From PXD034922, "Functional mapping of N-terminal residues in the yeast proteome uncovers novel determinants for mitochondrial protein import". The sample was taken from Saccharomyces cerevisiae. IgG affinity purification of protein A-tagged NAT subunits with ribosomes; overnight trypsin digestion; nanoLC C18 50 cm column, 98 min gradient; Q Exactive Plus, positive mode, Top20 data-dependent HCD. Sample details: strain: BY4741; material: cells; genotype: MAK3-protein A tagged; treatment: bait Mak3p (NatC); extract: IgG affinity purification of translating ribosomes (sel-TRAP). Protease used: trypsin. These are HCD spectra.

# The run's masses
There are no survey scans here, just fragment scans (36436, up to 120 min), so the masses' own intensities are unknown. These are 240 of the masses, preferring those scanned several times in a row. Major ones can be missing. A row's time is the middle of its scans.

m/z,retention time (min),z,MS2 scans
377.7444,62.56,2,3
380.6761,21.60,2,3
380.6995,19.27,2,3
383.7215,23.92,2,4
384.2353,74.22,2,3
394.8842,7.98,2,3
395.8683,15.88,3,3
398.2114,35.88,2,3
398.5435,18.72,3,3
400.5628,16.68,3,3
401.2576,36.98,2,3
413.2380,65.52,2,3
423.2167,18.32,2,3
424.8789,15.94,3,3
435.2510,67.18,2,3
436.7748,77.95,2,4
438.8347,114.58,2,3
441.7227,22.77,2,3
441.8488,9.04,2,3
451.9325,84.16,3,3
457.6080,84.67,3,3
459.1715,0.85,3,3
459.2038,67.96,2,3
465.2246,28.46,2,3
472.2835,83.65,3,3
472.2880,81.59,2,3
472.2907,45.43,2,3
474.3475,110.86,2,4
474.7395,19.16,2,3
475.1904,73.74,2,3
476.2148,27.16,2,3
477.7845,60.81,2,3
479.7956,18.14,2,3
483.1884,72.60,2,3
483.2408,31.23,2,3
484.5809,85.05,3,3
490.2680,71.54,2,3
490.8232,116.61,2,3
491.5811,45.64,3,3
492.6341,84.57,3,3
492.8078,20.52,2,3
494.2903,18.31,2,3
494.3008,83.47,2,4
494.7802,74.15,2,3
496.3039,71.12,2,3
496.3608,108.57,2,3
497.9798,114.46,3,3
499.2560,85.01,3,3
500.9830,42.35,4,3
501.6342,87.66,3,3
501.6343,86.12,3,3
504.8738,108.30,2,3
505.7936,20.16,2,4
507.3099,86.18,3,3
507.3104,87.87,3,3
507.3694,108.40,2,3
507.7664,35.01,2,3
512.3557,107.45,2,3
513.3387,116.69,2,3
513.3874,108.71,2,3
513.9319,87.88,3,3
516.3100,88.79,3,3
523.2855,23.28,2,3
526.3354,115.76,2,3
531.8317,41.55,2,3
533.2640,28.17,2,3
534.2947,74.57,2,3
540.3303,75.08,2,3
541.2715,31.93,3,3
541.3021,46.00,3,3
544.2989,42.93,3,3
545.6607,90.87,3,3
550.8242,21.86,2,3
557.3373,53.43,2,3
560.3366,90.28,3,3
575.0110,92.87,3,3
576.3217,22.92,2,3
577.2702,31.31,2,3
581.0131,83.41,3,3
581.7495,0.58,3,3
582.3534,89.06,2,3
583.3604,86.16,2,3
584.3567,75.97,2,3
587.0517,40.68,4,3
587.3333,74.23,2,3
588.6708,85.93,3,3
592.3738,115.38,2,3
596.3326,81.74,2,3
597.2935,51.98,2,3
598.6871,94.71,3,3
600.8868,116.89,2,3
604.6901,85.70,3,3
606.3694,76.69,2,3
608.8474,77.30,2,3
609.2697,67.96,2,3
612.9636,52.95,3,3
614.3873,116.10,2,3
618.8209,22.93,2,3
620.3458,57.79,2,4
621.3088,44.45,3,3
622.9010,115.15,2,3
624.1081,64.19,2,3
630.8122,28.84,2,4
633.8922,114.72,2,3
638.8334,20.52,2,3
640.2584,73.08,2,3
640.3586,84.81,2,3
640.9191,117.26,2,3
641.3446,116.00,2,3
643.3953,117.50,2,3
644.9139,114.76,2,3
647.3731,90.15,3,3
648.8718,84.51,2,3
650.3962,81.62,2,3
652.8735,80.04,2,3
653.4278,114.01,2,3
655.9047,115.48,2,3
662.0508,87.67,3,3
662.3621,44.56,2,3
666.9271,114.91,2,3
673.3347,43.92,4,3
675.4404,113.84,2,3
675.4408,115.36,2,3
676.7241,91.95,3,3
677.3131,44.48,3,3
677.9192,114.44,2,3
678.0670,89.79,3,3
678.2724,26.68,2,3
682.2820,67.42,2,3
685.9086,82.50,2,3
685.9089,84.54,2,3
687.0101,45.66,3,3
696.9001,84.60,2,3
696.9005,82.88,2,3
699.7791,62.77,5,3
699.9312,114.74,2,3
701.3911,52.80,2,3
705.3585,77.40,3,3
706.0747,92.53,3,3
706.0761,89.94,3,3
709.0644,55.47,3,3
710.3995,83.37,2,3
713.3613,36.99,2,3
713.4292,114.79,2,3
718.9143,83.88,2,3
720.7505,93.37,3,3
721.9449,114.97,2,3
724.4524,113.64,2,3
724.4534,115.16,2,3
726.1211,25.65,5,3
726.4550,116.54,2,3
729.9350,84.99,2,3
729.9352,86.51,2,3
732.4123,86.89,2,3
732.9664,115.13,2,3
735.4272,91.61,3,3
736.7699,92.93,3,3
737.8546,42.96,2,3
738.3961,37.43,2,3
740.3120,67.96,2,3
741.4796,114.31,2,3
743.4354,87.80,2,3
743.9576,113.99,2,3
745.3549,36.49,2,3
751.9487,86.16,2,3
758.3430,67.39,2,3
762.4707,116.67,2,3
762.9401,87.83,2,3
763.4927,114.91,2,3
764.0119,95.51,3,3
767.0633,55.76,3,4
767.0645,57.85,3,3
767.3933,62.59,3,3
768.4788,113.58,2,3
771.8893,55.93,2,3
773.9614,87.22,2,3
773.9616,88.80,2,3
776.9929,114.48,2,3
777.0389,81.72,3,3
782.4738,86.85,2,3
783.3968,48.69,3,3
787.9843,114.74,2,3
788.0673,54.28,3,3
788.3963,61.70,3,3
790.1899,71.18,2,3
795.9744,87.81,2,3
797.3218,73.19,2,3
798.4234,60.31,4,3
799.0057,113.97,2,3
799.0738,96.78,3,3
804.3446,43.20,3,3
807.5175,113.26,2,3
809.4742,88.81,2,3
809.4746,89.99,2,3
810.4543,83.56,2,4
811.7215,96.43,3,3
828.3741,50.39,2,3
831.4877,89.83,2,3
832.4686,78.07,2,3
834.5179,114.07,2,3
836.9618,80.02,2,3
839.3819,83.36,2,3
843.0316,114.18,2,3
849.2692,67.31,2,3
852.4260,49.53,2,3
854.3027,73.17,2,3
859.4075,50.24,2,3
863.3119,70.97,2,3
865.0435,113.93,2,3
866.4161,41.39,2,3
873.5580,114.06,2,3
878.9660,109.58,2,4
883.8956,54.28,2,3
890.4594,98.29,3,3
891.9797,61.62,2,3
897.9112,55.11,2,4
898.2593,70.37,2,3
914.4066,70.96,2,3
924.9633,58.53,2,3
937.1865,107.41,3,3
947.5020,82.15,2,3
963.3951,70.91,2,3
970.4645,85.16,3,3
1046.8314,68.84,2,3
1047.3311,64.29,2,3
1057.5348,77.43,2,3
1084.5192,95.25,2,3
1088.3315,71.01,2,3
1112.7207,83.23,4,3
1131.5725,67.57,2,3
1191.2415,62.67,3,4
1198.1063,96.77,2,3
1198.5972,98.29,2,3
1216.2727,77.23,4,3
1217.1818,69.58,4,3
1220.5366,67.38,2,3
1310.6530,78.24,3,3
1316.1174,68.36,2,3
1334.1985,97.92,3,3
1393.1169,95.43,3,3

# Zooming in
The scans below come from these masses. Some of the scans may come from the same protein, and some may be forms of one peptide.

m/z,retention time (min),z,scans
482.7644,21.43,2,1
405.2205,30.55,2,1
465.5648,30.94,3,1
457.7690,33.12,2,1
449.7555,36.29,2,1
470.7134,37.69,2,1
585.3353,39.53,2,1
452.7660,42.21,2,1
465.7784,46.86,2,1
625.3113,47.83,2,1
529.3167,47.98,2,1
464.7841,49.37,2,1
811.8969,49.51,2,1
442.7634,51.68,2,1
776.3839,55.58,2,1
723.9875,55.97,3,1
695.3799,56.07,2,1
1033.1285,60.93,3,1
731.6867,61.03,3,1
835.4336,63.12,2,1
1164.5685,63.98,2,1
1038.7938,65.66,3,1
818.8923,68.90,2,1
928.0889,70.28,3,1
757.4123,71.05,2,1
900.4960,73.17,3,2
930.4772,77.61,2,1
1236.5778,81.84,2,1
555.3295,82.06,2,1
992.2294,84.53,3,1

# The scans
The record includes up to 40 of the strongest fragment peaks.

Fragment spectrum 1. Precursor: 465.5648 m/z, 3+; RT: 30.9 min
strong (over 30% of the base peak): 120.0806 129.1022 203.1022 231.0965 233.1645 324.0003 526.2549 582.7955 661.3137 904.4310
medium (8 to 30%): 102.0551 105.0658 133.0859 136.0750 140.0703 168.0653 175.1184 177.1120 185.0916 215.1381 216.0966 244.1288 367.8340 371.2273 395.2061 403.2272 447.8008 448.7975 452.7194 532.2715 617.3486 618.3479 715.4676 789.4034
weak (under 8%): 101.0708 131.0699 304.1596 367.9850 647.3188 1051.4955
What each peak is: y1 175.12 | y2 304.16 | y3 403.23 | y4 532.27 | y5 661.31 | y6 789.40 | y6²⁺ 395.21 | y7 904.43 | y7²⁺ 452.72 | y8 1051.50 | y8²⁺ 526.25 | y9²⁺ 582.80 | y10²⁺ 647.32 | b2 231.10 | a2 203.10 | int(DK) 244.13 | imm(E) 102.06 | imm(F) 120.08
Ranked matches: {"TELFDKEEVER": 0.99}
Source protein: Eukaryotic initiation factor 4F subunit p130 (TIF4632, P39936)

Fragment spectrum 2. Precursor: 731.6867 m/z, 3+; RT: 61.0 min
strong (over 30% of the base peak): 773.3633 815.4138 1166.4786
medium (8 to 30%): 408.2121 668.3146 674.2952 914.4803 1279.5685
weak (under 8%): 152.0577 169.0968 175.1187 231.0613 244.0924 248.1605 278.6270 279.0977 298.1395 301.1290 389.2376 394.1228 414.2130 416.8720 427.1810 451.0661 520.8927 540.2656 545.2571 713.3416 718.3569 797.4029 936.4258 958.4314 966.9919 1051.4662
What each peak is: y3 389.24 | y6 718.36 | y7 815.41 | y7²⁺ 408.21 | y8 914.48 | b2 301.13 | b3 414.21 | b4 545.26 | b5 674.30 | b6 773.36 | b7 936.43 | b9 1166.48 | b10 1279.57 | y7-H2O 797.40 | int(PA) 169.10 | int(DD) 231.06 | int(YD) 279.10 | int(PAE) 298.14 | int(YDD) 394.12 | int(PAEE) 427.18 | int(PAEEL) 540.27
Ranked matches: {"YHIMEVYDDIVPAEELEK": 0.99}
Source protein: Nucleolar pre-ribosomal-associated protein 2 (URB2, P47108)

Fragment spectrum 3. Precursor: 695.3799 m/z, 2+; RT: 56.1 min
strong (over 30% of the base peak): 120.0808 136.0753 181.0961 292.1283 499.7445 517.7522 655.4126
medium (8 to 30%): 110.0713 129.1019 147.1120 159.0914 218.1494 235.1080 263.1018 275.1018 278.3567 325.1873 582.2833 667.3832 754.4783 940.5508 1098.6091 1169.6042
What each peak is: y1 147.11 | y2 218.15 | y6 655.41 | y7 754.48 | y8 940.55 | y10 1098.61 | b2 292.13 | y1-H2O 129.10 | b2-NH3 275.10 | int(PLN) 325.19 | imm(Y) 136.08 | imm(W) 159.09
Ranked matches: {"YQGTWVPLNIAK": 0.99}
Source protein: Transcription factor MBP1 (MBP1, P39678)

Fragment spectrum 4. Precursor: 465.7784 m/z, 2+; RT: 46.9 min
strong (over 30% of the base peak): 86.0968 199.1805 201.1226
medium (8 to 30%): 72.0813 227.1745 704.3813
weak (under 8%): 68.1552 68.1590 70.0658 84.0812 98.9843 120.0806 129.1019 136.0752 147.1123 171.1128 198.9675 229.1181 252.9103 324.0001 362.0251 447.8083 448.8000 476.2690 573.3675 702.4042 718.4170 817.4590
What each peak is: y1 147.11 | y4 476.27 | y6 704.38 | y7 817.46 | b2 227.17 | y1-H2O 129.10 | a2 199.18 | int(LS) 201.12 | int(LD) 229.12 | imm(K-NH3) 84.08 | imm(L/I) 86.10
Ranked matches: {"ILLDLSEK": 0.95}
Source protein: KH domain-containing protein YLL032C (YLL032C, Q07834)

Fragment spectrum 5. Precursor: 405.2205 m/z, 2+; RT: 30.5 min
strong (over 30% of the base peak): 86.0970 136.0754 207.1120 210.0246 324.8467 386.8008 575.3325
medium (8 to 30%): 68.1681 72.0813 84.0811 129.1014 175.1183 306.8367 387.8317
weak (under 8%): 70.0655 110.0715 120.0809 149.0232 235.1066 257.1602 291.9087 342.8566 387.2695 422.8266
What each peak is: y1 175.12 | y3 387.27 | y5 575.33 | b2 235.11 | y2-NH3 257.16 | a2 207.11 | imm(V) 72.08 | imm(L/I) 86.10 | imm(Y) 136.08
Ranked matches: {"AYGMIVR": 0.65}
Source protein: PAB1-binding protein 2 (PBP2, P38151), if the peptide is right

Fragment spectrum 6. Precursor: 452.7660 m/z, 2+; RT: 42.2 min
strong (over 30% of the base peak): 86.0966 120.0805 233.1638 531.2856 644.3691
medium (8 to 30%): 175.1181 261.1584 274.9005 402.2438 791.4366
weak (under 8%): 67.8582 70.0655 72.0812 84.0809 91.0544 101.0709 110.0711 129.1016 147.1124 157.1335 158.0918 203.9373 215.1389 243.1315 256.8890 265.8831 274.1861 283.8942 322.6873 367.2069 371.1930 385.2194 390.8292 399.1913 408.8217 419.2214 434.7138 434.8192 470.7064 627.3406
What each peak is: y1 175.12 | y2 274.19 | y3 402.24 | y4 531.29 | y5 644.37 | y5²⁺ 322.69 | y6 791.44 | b2 261.16 | y1-NH3 158.09 | y3-NH3 385.22 | y5-NH3 627.34 | a2 233.16 | int(LE-CO) 215.14 | int(LE) 243.13 | int(LEQ) 371.19 | imm(V) 72.08 | imm(L/I) 86.10 | imm(Q) 101.07 | imm(F) 120.08
Ranked matches: {"LFLEQVR": 0.99}
Source protein: Eukaryotic initiation factor 4F subunit p130 (TIF4632, P39936)

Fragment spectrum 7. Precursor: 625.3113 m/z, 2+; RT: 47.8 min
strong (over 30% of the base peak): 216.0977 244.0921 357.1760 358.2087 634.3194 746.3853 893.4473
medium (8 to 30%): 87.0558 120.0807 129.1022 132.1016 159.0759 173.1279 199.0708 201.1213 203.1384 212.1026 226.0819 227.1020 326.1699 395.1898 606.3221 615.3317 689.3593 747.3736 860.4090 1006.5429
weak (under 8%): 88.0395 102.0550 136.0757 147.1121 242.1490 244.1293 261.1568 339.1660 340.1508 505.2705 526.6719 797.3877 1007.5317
What each peak is: y1 147.11 | y2 261.16 | y3 358.21 | y4 505.27 | y6 689.36 | y7 746.39 | y8 893.45 | y9 1006.54 | b2 244.09 | b3 357.18 | y1-H2O 129.10 | y2-NH3 244.13 | b2-H2O 226.08 | b3-H2O 339.17 | b3-NH3 340.15 | a1 87.06 | a2 216.10 | int(PN) 212.10 | imm(E) 102.06 | imm(F) 120.08
Ranked matches: {"NELFGPSFPNK": 0.99}
Source protein: Protein WHI3 (WHI3, P34761)

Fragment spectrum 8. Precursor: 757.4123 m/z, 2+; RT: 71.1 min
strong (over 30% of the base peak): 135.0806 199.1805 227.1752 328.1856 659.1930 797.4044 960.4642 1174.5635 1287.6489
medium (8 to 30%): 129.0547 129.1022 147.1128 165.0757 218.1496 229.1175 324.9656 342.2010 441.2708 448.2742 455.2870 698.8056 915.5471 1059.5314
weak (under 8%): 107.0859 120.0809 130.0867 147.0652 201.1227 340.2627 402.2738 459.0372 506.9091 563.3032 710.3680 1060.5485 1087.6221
What each peak is: y1 147.11 | y4 448.27 | y5 563.30 | y6 710.37 | y7 797.40 | y8 960.46 | y9 1059.53 | y10 1174.56 | y11 1287.65 | b2 227.18 | b3 340.26 | b4 455.29 | y1-H2O 129.10 | y1-NH3 130.09 | a2 199.18 | int(ID-CO) 201.12 | int(ID) 229.12 | int(IDV) 328.19 | int(LID) 342.20 | int(LIDV) 441.27 | imm(F) 120.08
Ranked matches: {"LLIDVYSFDSTLK": 0.99}
Source protein: Inorganic phosphate transporter PHO86 (PHO86, P46956)

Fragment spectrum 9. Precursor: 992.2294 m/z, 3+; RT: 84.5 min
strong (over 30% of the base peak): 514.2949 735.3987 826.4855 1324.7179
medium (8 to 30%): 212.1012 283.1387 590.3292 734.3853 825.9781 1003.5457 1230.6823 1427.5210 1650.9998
What each peak is: y5 514.29 | y7 734.39 | y10 1003.55 | y12 1230.68 | y16²⁺ 825.98 | b3 283.14 | b7 735.40 | b13 1324.72 | int(PN) 212.10 | int(PPLPGQ) 590.33 | y16²⁺ isotope 826.49
Ranked matches: {"APNEPLLPPLPGQPPLINIGLVGYPNVGK": 0.90}
Source protein: Large subunit GTPase 1 (LSG1, P53145)

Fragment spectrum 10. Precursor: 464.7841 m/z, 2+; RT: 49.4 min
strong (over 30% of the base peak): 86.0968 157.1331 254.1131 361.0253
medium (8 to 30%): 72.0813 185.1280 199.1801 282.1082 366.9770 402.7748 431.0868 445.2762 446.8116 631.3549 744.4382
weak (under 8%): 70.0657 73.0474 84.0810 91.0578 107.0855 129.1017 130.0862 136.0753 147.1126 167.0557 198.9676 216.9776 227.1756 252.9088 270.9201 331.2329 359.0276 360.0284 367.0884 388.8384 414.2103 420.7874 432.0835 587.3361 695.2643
What each peak is: y1 147.11 | y3 331.23 | y4 445.28 | y5 631.35 | y6 744.44 | b2 185.13 | y1-H2O 129.10 | y1-NH3 130.09 | a2 157.13 | int(II-CO) 199.18 | int(II) 227.18 | int(IWN) 414.21 | imm(K-NH3) 84.08 | imm(L/I) 86.10
Ranked matches: {"AIIWNLAK": 0.99}
Source protein: Maintenance of telomere capping protein 5 (MTC5, Q03897)

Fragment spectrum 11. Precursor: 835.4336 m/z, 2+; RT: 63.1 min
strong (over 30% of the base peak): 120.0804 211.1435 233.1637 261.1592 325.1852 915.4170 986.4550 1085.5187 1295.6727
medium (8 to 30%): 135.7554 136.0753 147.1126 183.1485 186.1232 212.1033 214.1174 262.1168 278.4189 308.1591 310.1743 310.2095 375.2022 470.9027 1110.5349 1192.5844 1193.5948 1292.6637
What each peak is: y1 147.11 | y2 310.17 | y7 915.42 | y8 986.46 | y9 1085.52 | b2 261.16 | b3 375.20 | a2 233.16 | int(PL-CO) 183.15 | int(PL) 211.14 | int(NP) 212.10 | int(FN) 262.12 | int(PLV) 310.21 | int(NPL) 325.19 | imm(F) 120.08 | imm(Y) 136.08
Ranked matches: {"LFNPLVASQNFEYK": 0.99}
Source protein: Chitin synthase 2 (CHS2, P14180)

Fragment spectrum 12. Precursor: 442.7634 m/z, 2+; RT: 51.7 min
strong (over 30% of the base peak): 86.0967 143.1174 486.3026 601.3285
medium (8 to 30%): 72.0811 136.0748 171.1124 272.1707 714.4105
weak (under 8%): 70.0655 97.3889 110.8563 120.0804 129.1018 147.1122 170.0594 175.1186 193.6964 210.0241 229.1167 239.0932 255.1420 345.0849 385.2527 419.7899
What each peak is: y1 175.12 | y2 272.17 | y3 385.25 | y4 486.30 | y5 601.33 | y6 714.41 | b2 171.11 | y2-NH3 255.14 | a2 143.12 | int(LD) 229.12 | imm(P) 70.07 | imm(L/I) 86.10
Ranked matches: {"GLLDTLPR": 0.99}
Source protein: Chitin synthase 2 (CHS2, P14180)

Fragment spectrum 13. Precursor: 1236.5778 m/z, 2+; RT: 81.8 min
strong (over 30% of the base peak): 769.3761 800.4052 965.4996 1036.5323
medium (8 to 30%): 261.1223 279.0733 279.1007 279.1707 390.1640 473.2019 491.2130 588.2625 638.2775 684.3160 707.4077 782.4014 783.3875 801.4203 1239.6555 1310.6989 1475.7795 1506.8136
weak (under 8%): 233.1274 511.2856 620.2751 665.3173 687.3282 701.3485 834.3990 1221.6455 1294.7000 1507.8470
What each peak is: nothing assigned
Ranked matches: no peptide assigned

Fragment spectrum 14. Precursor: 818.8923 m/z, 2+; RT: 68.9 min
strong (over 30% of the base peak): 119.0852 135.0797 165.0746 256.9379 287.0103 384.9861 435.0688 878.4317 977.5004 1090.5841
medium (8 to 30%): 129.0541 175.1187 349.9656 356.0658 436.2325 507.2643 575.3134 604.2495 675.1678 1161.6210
What each peak is: y1 175.12 | y3 436.23 | y4 507.26 | y7 878.43 | y8 977.50 | y9 1090.58 | y10 1161.62
Ranked matches: {"GSSDEALVEELANFR": 0.99}
Source protein: E3 ubiquitin-protein ligase BRE1 (BRE1, Q07457)

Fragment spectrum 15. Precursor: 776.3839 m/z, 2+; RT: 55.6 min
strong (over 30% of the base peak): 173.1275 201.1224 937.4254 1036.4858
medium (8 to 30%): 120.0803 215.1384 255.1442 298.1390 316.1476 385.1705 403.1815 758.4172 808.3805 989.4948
What each peak is: y7 808.38 | y8 937.43 | y9 1036.49 | b2 201.12 | b3 316.15 | b4 403.18 | b3-H2O 298.14 | b4-H2O 385.17 | a2 173.13
Ranked matches: {"SLDSLVEMNSSLEK": 0.90}
Source protein: E3 ubiquitin-protein ligase BRE1 (BRE1, Q07457)

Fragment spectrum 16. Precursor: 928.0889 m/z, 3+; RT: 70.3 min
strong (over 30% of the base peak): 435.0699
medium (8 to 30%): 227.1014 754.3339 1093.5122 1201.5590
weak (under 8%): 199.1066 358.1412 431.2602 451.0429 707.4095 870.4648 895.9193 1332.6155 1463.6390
What each peak is: y5 431.26 | y7 707.41 | y8 870.46 | y11 1201.56 | y12 1332.62 | y13 1463.64 | b8 754.33 | b11 1093.51 | int(PEM) 358.14
Ranked matches: {"LPAGEDGNPLEPEMMSDEYYIAAAAK": 0.90}
Source protein: Eukaryotic initiation factor 4F subunit p130 (TIF4632, P39936)

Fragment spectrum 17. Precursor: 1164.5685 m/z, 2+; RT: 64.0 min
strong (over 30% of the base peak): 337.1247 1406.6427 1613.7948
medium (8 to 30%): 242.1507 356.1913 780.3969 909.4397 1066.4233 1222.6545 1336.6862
What each peak is: y6 780.40 | y7 909.44 | y10 1222.65 | y11 1336.69 | y13 1613.79 | b2 242.15 | b3 356.19
Ranked matches: {"LQNMEVNYNSLLESQNLYR": 0.90}
Source protein: SWI5-dependent HO expression protein 3 (SHE3, P38272)

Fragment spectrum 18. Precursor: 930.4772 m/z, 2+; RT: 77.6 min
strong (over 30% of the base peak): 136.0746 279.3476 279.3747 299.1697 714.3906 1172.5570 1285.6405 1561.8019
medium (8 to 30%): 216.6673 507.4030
What each peak is: y6 714.39 | y10 1172.56 | y11 1285.64 | y13 1561.80 | b3 299.17 | imm(Y) 136.07
Ranked matches: {"QGLYIIDLDDPFTPPR": 0.90}
Source protein: Maintenance of telomere capping protein 5 (MTC5, Q03897)

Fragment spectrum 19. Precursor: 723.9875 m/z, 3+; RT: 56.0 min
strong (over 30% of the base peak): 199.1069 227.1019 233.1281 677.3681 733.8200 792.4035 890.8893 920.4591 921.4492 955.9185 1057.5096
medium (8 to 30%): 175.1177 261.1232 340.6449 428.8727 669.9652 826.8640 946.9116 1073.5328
What each peak is: y1 175.12 | y5 677.37 | y6 792.40 | y7 920.46 | y8 1057.51 | y11²⁺ 733.82 | y12²⁺ 826.86 | y14²⁺ 890.89 | b2 261.12 | y15-NH3²⁺ 946.91 | a2 233.13 | int(PE-CO) 199.11 | int(PE) 227.10
Ranked matches: {"YPEGAWMDYHQDFNLQR": 0.99}
Source protein: Methionine aminopeptidase 2 (MAP2, P38174)

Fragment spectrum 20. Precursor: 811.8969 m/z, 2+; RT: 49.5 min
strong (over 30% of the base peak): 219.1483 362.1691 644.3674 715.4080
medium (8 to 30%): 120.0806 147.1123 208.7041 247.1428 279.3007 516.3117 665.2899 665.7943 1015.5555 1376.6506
What each peak is: y1 147.11 | y5 516.31 | y7 644.37 | y8 715.41 | y11 1015.56 | y14 1376.65 | b2 247.14 | b3 362.17 | a2 219.15 | imm(F) 120.08
Ranked matches: {"VFDMDSNVAGAAGQIK": 0.90}
Source protein: Chitin synthase 2 (CHS2, P14180)

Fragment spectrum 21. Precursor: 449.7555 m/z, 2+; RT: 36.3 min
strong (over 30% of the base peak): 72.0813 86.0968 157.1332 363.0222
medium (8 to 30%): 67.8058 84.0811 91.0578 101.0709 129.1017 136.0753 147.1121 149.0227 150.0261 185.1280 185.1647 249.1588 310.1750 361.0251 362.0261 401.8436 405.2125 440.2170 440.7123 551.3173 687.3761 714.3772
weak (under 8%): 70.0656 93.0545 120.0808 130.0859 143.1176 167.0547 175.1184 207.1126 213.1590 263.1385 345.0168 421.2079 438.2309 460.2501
What each peak is: y1 147.11 | y2 310.18 | y3 438.23 | y4 551.32 | y5 714.38 | b2 185.13 | y1-H2O 129.10 | y1-NH3 130.09 | y3-NH3 421.21 | a2 157.13 | int(YLQ) 405.21 | imm(K-NH3) 84.08 | imm(L/I) 86.10 | imm(Q) 101.07 | imm(Y) 136.08
Ranked matches: {"ALYLQYK": 0.99}
Source protein: Nucleolar pre-ribosomal-associated protein 2 (URB2, P47108)

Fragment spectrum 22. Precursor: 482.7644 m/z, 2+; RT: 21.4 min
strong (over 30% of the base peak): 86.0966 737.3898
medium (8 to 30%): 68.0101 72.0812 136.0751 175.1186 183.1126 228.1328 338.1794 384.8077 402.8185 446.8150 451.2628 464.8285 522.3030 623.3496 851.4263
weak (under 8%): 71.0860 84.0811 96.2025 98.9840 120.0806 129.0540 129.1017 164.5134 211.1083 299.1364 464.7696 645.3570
What each peak is: y1 175.12 | y2 338.18 | y3 451.26 | y4 522.30 | y5 623.35 | y6 737.39 | y7 851.43 | b2 228.13 | b2-NH3 211.11 | imm(L/I) 86.10 | imm(Y) 136.08
Ranked matches: {"LNNTAIYR": 0.99}
Source protein: Chitin synthase 2 (CHS2, P14180)

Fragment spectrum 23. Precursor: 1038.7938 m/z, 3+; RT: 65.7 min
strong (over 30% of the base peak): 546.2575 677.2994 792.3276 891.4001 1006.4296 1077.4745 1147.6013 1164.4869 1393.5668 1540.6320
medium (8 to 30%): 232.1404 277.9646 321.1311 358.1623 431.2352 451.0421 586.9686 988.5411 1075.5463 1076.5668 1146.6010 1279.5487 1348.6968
What each peak is: y2 232.14 | y4 431.24 | y5 546.26 | y6 677.30 | y7 792.33 | y8 891.40 | y9 1006.43 | y10 1077.47 | y11 1164.49 | y13 1393.57 | y14 1540.63
Ranked matches: {"LSPLASEESLTNSNMFDNSADVDMDAQGR": 0.90}
Source protein: Nucleoporin SEH1 (SEH1, P53011)

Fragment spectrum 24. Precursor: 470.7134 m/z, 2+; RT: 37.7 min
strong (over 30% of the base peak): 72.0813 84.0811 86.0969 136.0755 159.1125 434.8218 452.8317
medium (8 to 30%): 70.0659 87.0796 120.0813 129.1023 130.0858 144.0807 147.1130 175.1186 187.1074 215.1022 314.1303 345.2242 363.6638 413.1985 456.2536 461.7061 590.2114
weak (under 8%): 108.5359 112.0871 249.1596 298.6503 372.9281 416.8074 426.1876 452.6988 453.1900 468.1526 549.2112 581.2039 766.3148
What each peak is: nothing assigned
Ranked matches: unknown

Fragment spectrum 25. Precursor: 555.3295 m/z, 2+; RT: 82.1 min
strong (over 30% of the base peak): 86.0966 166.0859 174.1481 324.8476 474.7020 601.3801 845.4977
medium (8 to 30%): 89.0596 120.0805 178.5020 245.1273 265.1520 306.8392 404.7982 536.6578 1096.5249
What each peak is: y1 166.09 | y2 265.15 | b5 601.38 | b7 845.50 | int(PF) 245.13 | imm(L/I) 86.10 | imm(F) 120.08
Ranked matches: {"RAFLIPFVF": 0.90}
Source protein: Very-long-chain enoyl-CoA reductase (TSC13, Q99190)

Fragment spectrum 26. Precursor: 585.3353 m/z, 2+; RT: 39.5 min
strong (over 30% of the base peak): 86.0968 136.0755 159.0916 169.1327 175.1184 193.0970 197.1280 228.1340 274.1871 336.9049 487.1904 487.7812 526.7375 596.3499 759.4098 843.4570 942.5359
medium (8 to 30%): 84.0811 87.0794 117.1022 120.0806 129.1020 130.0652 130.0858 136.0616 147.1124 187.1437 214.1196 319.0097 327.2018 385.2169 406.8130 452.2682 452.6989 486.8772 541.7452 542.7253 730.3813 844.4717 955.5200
What each peak is: y1 175.12 | y2 274.19 | y6 730.38 | y7 843.46 | y8 942.54 | b2 228.13 | b3 327.20 | imm(L/I) 86.10
Ranked matches: {"VQVINNLDVR": 0.99}
Source protein: AP-2 complex subunit mu (APM4, Q99186)

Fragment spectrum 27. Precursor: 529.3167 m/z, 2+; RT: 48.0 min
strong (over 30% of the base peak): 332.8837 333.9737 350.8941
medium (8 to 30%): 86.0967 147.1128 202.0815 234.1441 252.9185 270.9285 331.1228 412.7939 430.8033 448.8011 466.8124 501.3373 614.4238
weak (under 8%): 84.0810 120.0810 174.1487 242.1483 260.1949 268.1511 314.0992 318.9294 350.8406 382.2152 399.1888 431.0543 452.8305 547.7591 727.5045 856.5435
What each peak is: y1 147.11 | y2 260.19 | y4 501.34 | y5 614.42 | y6 727.50 | y7 856.54 | b2 202.08 | b3 331.12 | b3-NH3 314.10 | imm(K-NH3) 84.08 | imm(L/I) 86.10
Ranked matches: {"SNELILQLK": 0.99}
Source protein: E3 ubiquitin-protein ligase BRE1 (BRE1, Q07457)

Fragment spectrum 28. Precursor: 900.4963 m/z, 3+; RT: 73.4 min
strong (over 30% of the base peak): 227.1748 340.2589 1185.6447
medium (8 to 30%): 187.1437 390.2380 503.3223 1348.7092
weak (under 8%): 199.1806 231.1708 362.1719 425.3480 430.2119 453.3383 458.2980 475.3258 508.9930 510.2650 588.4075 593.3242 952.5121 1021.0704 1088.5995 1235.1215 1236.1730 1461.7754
What each peak is: nothing assigned
Ranked matches: no peptide assigned

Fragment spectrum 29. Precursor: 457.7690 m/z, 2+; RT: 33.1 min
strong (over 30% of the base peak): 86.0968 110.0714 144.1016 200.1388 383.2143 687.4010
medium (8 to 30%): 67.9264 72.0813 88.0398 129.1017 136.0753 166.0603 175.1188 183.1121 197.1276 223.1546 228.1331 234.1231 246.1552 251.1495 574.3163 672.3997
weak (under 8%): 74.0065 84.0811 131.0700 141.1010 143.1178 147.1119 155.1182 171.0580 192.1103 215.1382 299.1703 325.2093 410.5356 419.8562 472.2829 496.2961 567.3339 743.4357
What each peak is: y1 147.11 | y5 574.32 | y6 687.40 | b2 228.13 | y1-H2O 129.10 | a2 200.14 | int(IGQ) 299.17 | imm(K-NH3) 84.08 | imm(L/I) 86.10
Ranked matches: {"NIIGQIEK": 0.90}
Source protein: KH domain-containing protein YLL032C (YLL032C, Q07834)

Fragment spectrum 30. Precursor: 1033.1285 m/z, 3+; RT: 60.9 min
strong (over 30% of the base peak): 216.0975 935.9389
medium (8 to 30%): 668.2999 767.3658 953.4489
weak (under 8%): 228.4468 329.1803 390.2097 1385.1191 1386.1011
What each peak is: y3 390.21 | y5 668.30 | y6 767.37 | y7 953.45 | b3 216.10 | b4 329.18
Ranked matches: {"SGALSENDNMVTLHDVM[+15.9949]DAQWVYDNTR": 0.35, "SGALSENDNM[+15.9949]VTLHDVMDAQWVYDNTR": 0.25}
Too few site-determining ions to place the modification firmly.
Source protein: H/ACA ribonucleoprotein complex subunit CBF5 (CBF5, P33322), if the peptide is right

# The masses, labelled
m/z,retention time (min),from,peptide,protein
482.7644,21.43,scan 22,LNNTAIYR,CHS2
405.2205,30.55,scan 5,AYGMIVR (uncertain),"PBP2, if the peptide is right"
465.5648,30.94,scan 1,TELFDKEEVER,TIF4632
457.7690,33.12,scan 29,NIIGQIEK,YLL032C
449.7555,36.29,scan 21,ALYLQYK,URB2
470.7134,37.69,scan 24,no label,-
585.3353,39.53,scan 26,VQVINNLDVR,APM4
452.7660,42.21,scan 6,LFLEQVR,TIF4632
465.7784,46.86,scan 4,ILLDLSEK,YLL032C
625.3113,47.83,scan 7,NELFGPSFPNK,WHI3
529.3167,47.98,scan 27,SNELILQLK,BRE1
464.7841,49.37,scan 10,AIIWNLAK,MTC5
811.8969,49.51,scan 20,VFDMDSNVAGAAGQIK,CHS2
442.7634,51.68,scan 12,GLLDTLPR,CHS2
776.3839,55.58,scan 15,SLDSLVEMNSSLEK,BRE1
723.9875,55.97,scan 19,YPEGAWMDYHQDFNLQR,MAP2
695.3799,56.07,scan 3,YQGTWVPLNIAK,MBP1
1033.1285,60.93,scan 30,SGALSENDNMVTLHDVM[+15.9949]DAQWVYDNTR (only a guess),"CBF5, if the peptide is right"
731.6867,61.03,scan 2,YHIMEVYDDIVPAEELEK,URB2
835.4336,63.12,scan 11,LFNPLVASQNFEYK,CHS2
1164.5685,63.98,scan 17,LQNMEVNYNSLLESQNLYR,SHE3
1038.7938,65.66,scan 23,LSPLASEESLTNSNMFDNSADVDMDAQGR,SEH1
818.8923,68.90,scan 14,GSSDEALVEELANFR,BRE1
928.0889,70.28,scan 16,LPAGEDGNPLEPEMMSDEYYIAAAAK,TIF4632
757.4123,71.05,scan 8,LLIDVYSFDSTLK,PHO86
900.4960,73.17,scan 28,no label,-
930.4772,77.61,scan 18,QGLYIIDLDDPFTPPR,MTC5
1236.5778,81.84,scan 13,no label,-
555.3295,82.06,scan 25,RAFLIPFVF,TSC13
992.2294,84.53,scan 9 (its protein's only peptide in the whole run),APNEPLLPPLPGQPPLINIGLVGYPNVGK,LSG1 (rests on one peptide)

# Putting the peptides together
- Scans 1, 6 and 16: 3 peptides of Eukaryotic initiation factor 4F subunit p130 (TIF4632, P39936). These scans cover residues 227-233, 558-568 and 675-700 of its 914 residues.
- Scans 2 and 21: 2 peptides of Nucleolar pre-ribosomal-associated protein 2 (URB2, P47108). These scans cover residues 485-502 and 1160-1166 of its 1174 residues.
- Scans 4 and 29: 2 peptides of KH domain-containing protein YLL032C (YLL032C, Q07834). These scans cover residues 113-120 and 590-597 of its 825 residues.
- Scans 10 and 18: 2 peptides of Maintenance of telomere capping protein 5 (MTC5, Q03897). These scans cover residues 45-60 and 93-100 of its 1148 residues.
- Scans 11, 12, 20 and 22: 4 peptides of Chitin synthase 2 (CHS2, P14180). These scans cover residues 246-253, 446-453, 457-472 and 482-495 of its 963 residues.
- Scans 14, 15 and 27: 3 peptides of E3 ubiquitin-protein ligase BRE1 (BRE1, Q07457). These scans cover residues 366-379, 511-519 and 629-643 of its 700 residues.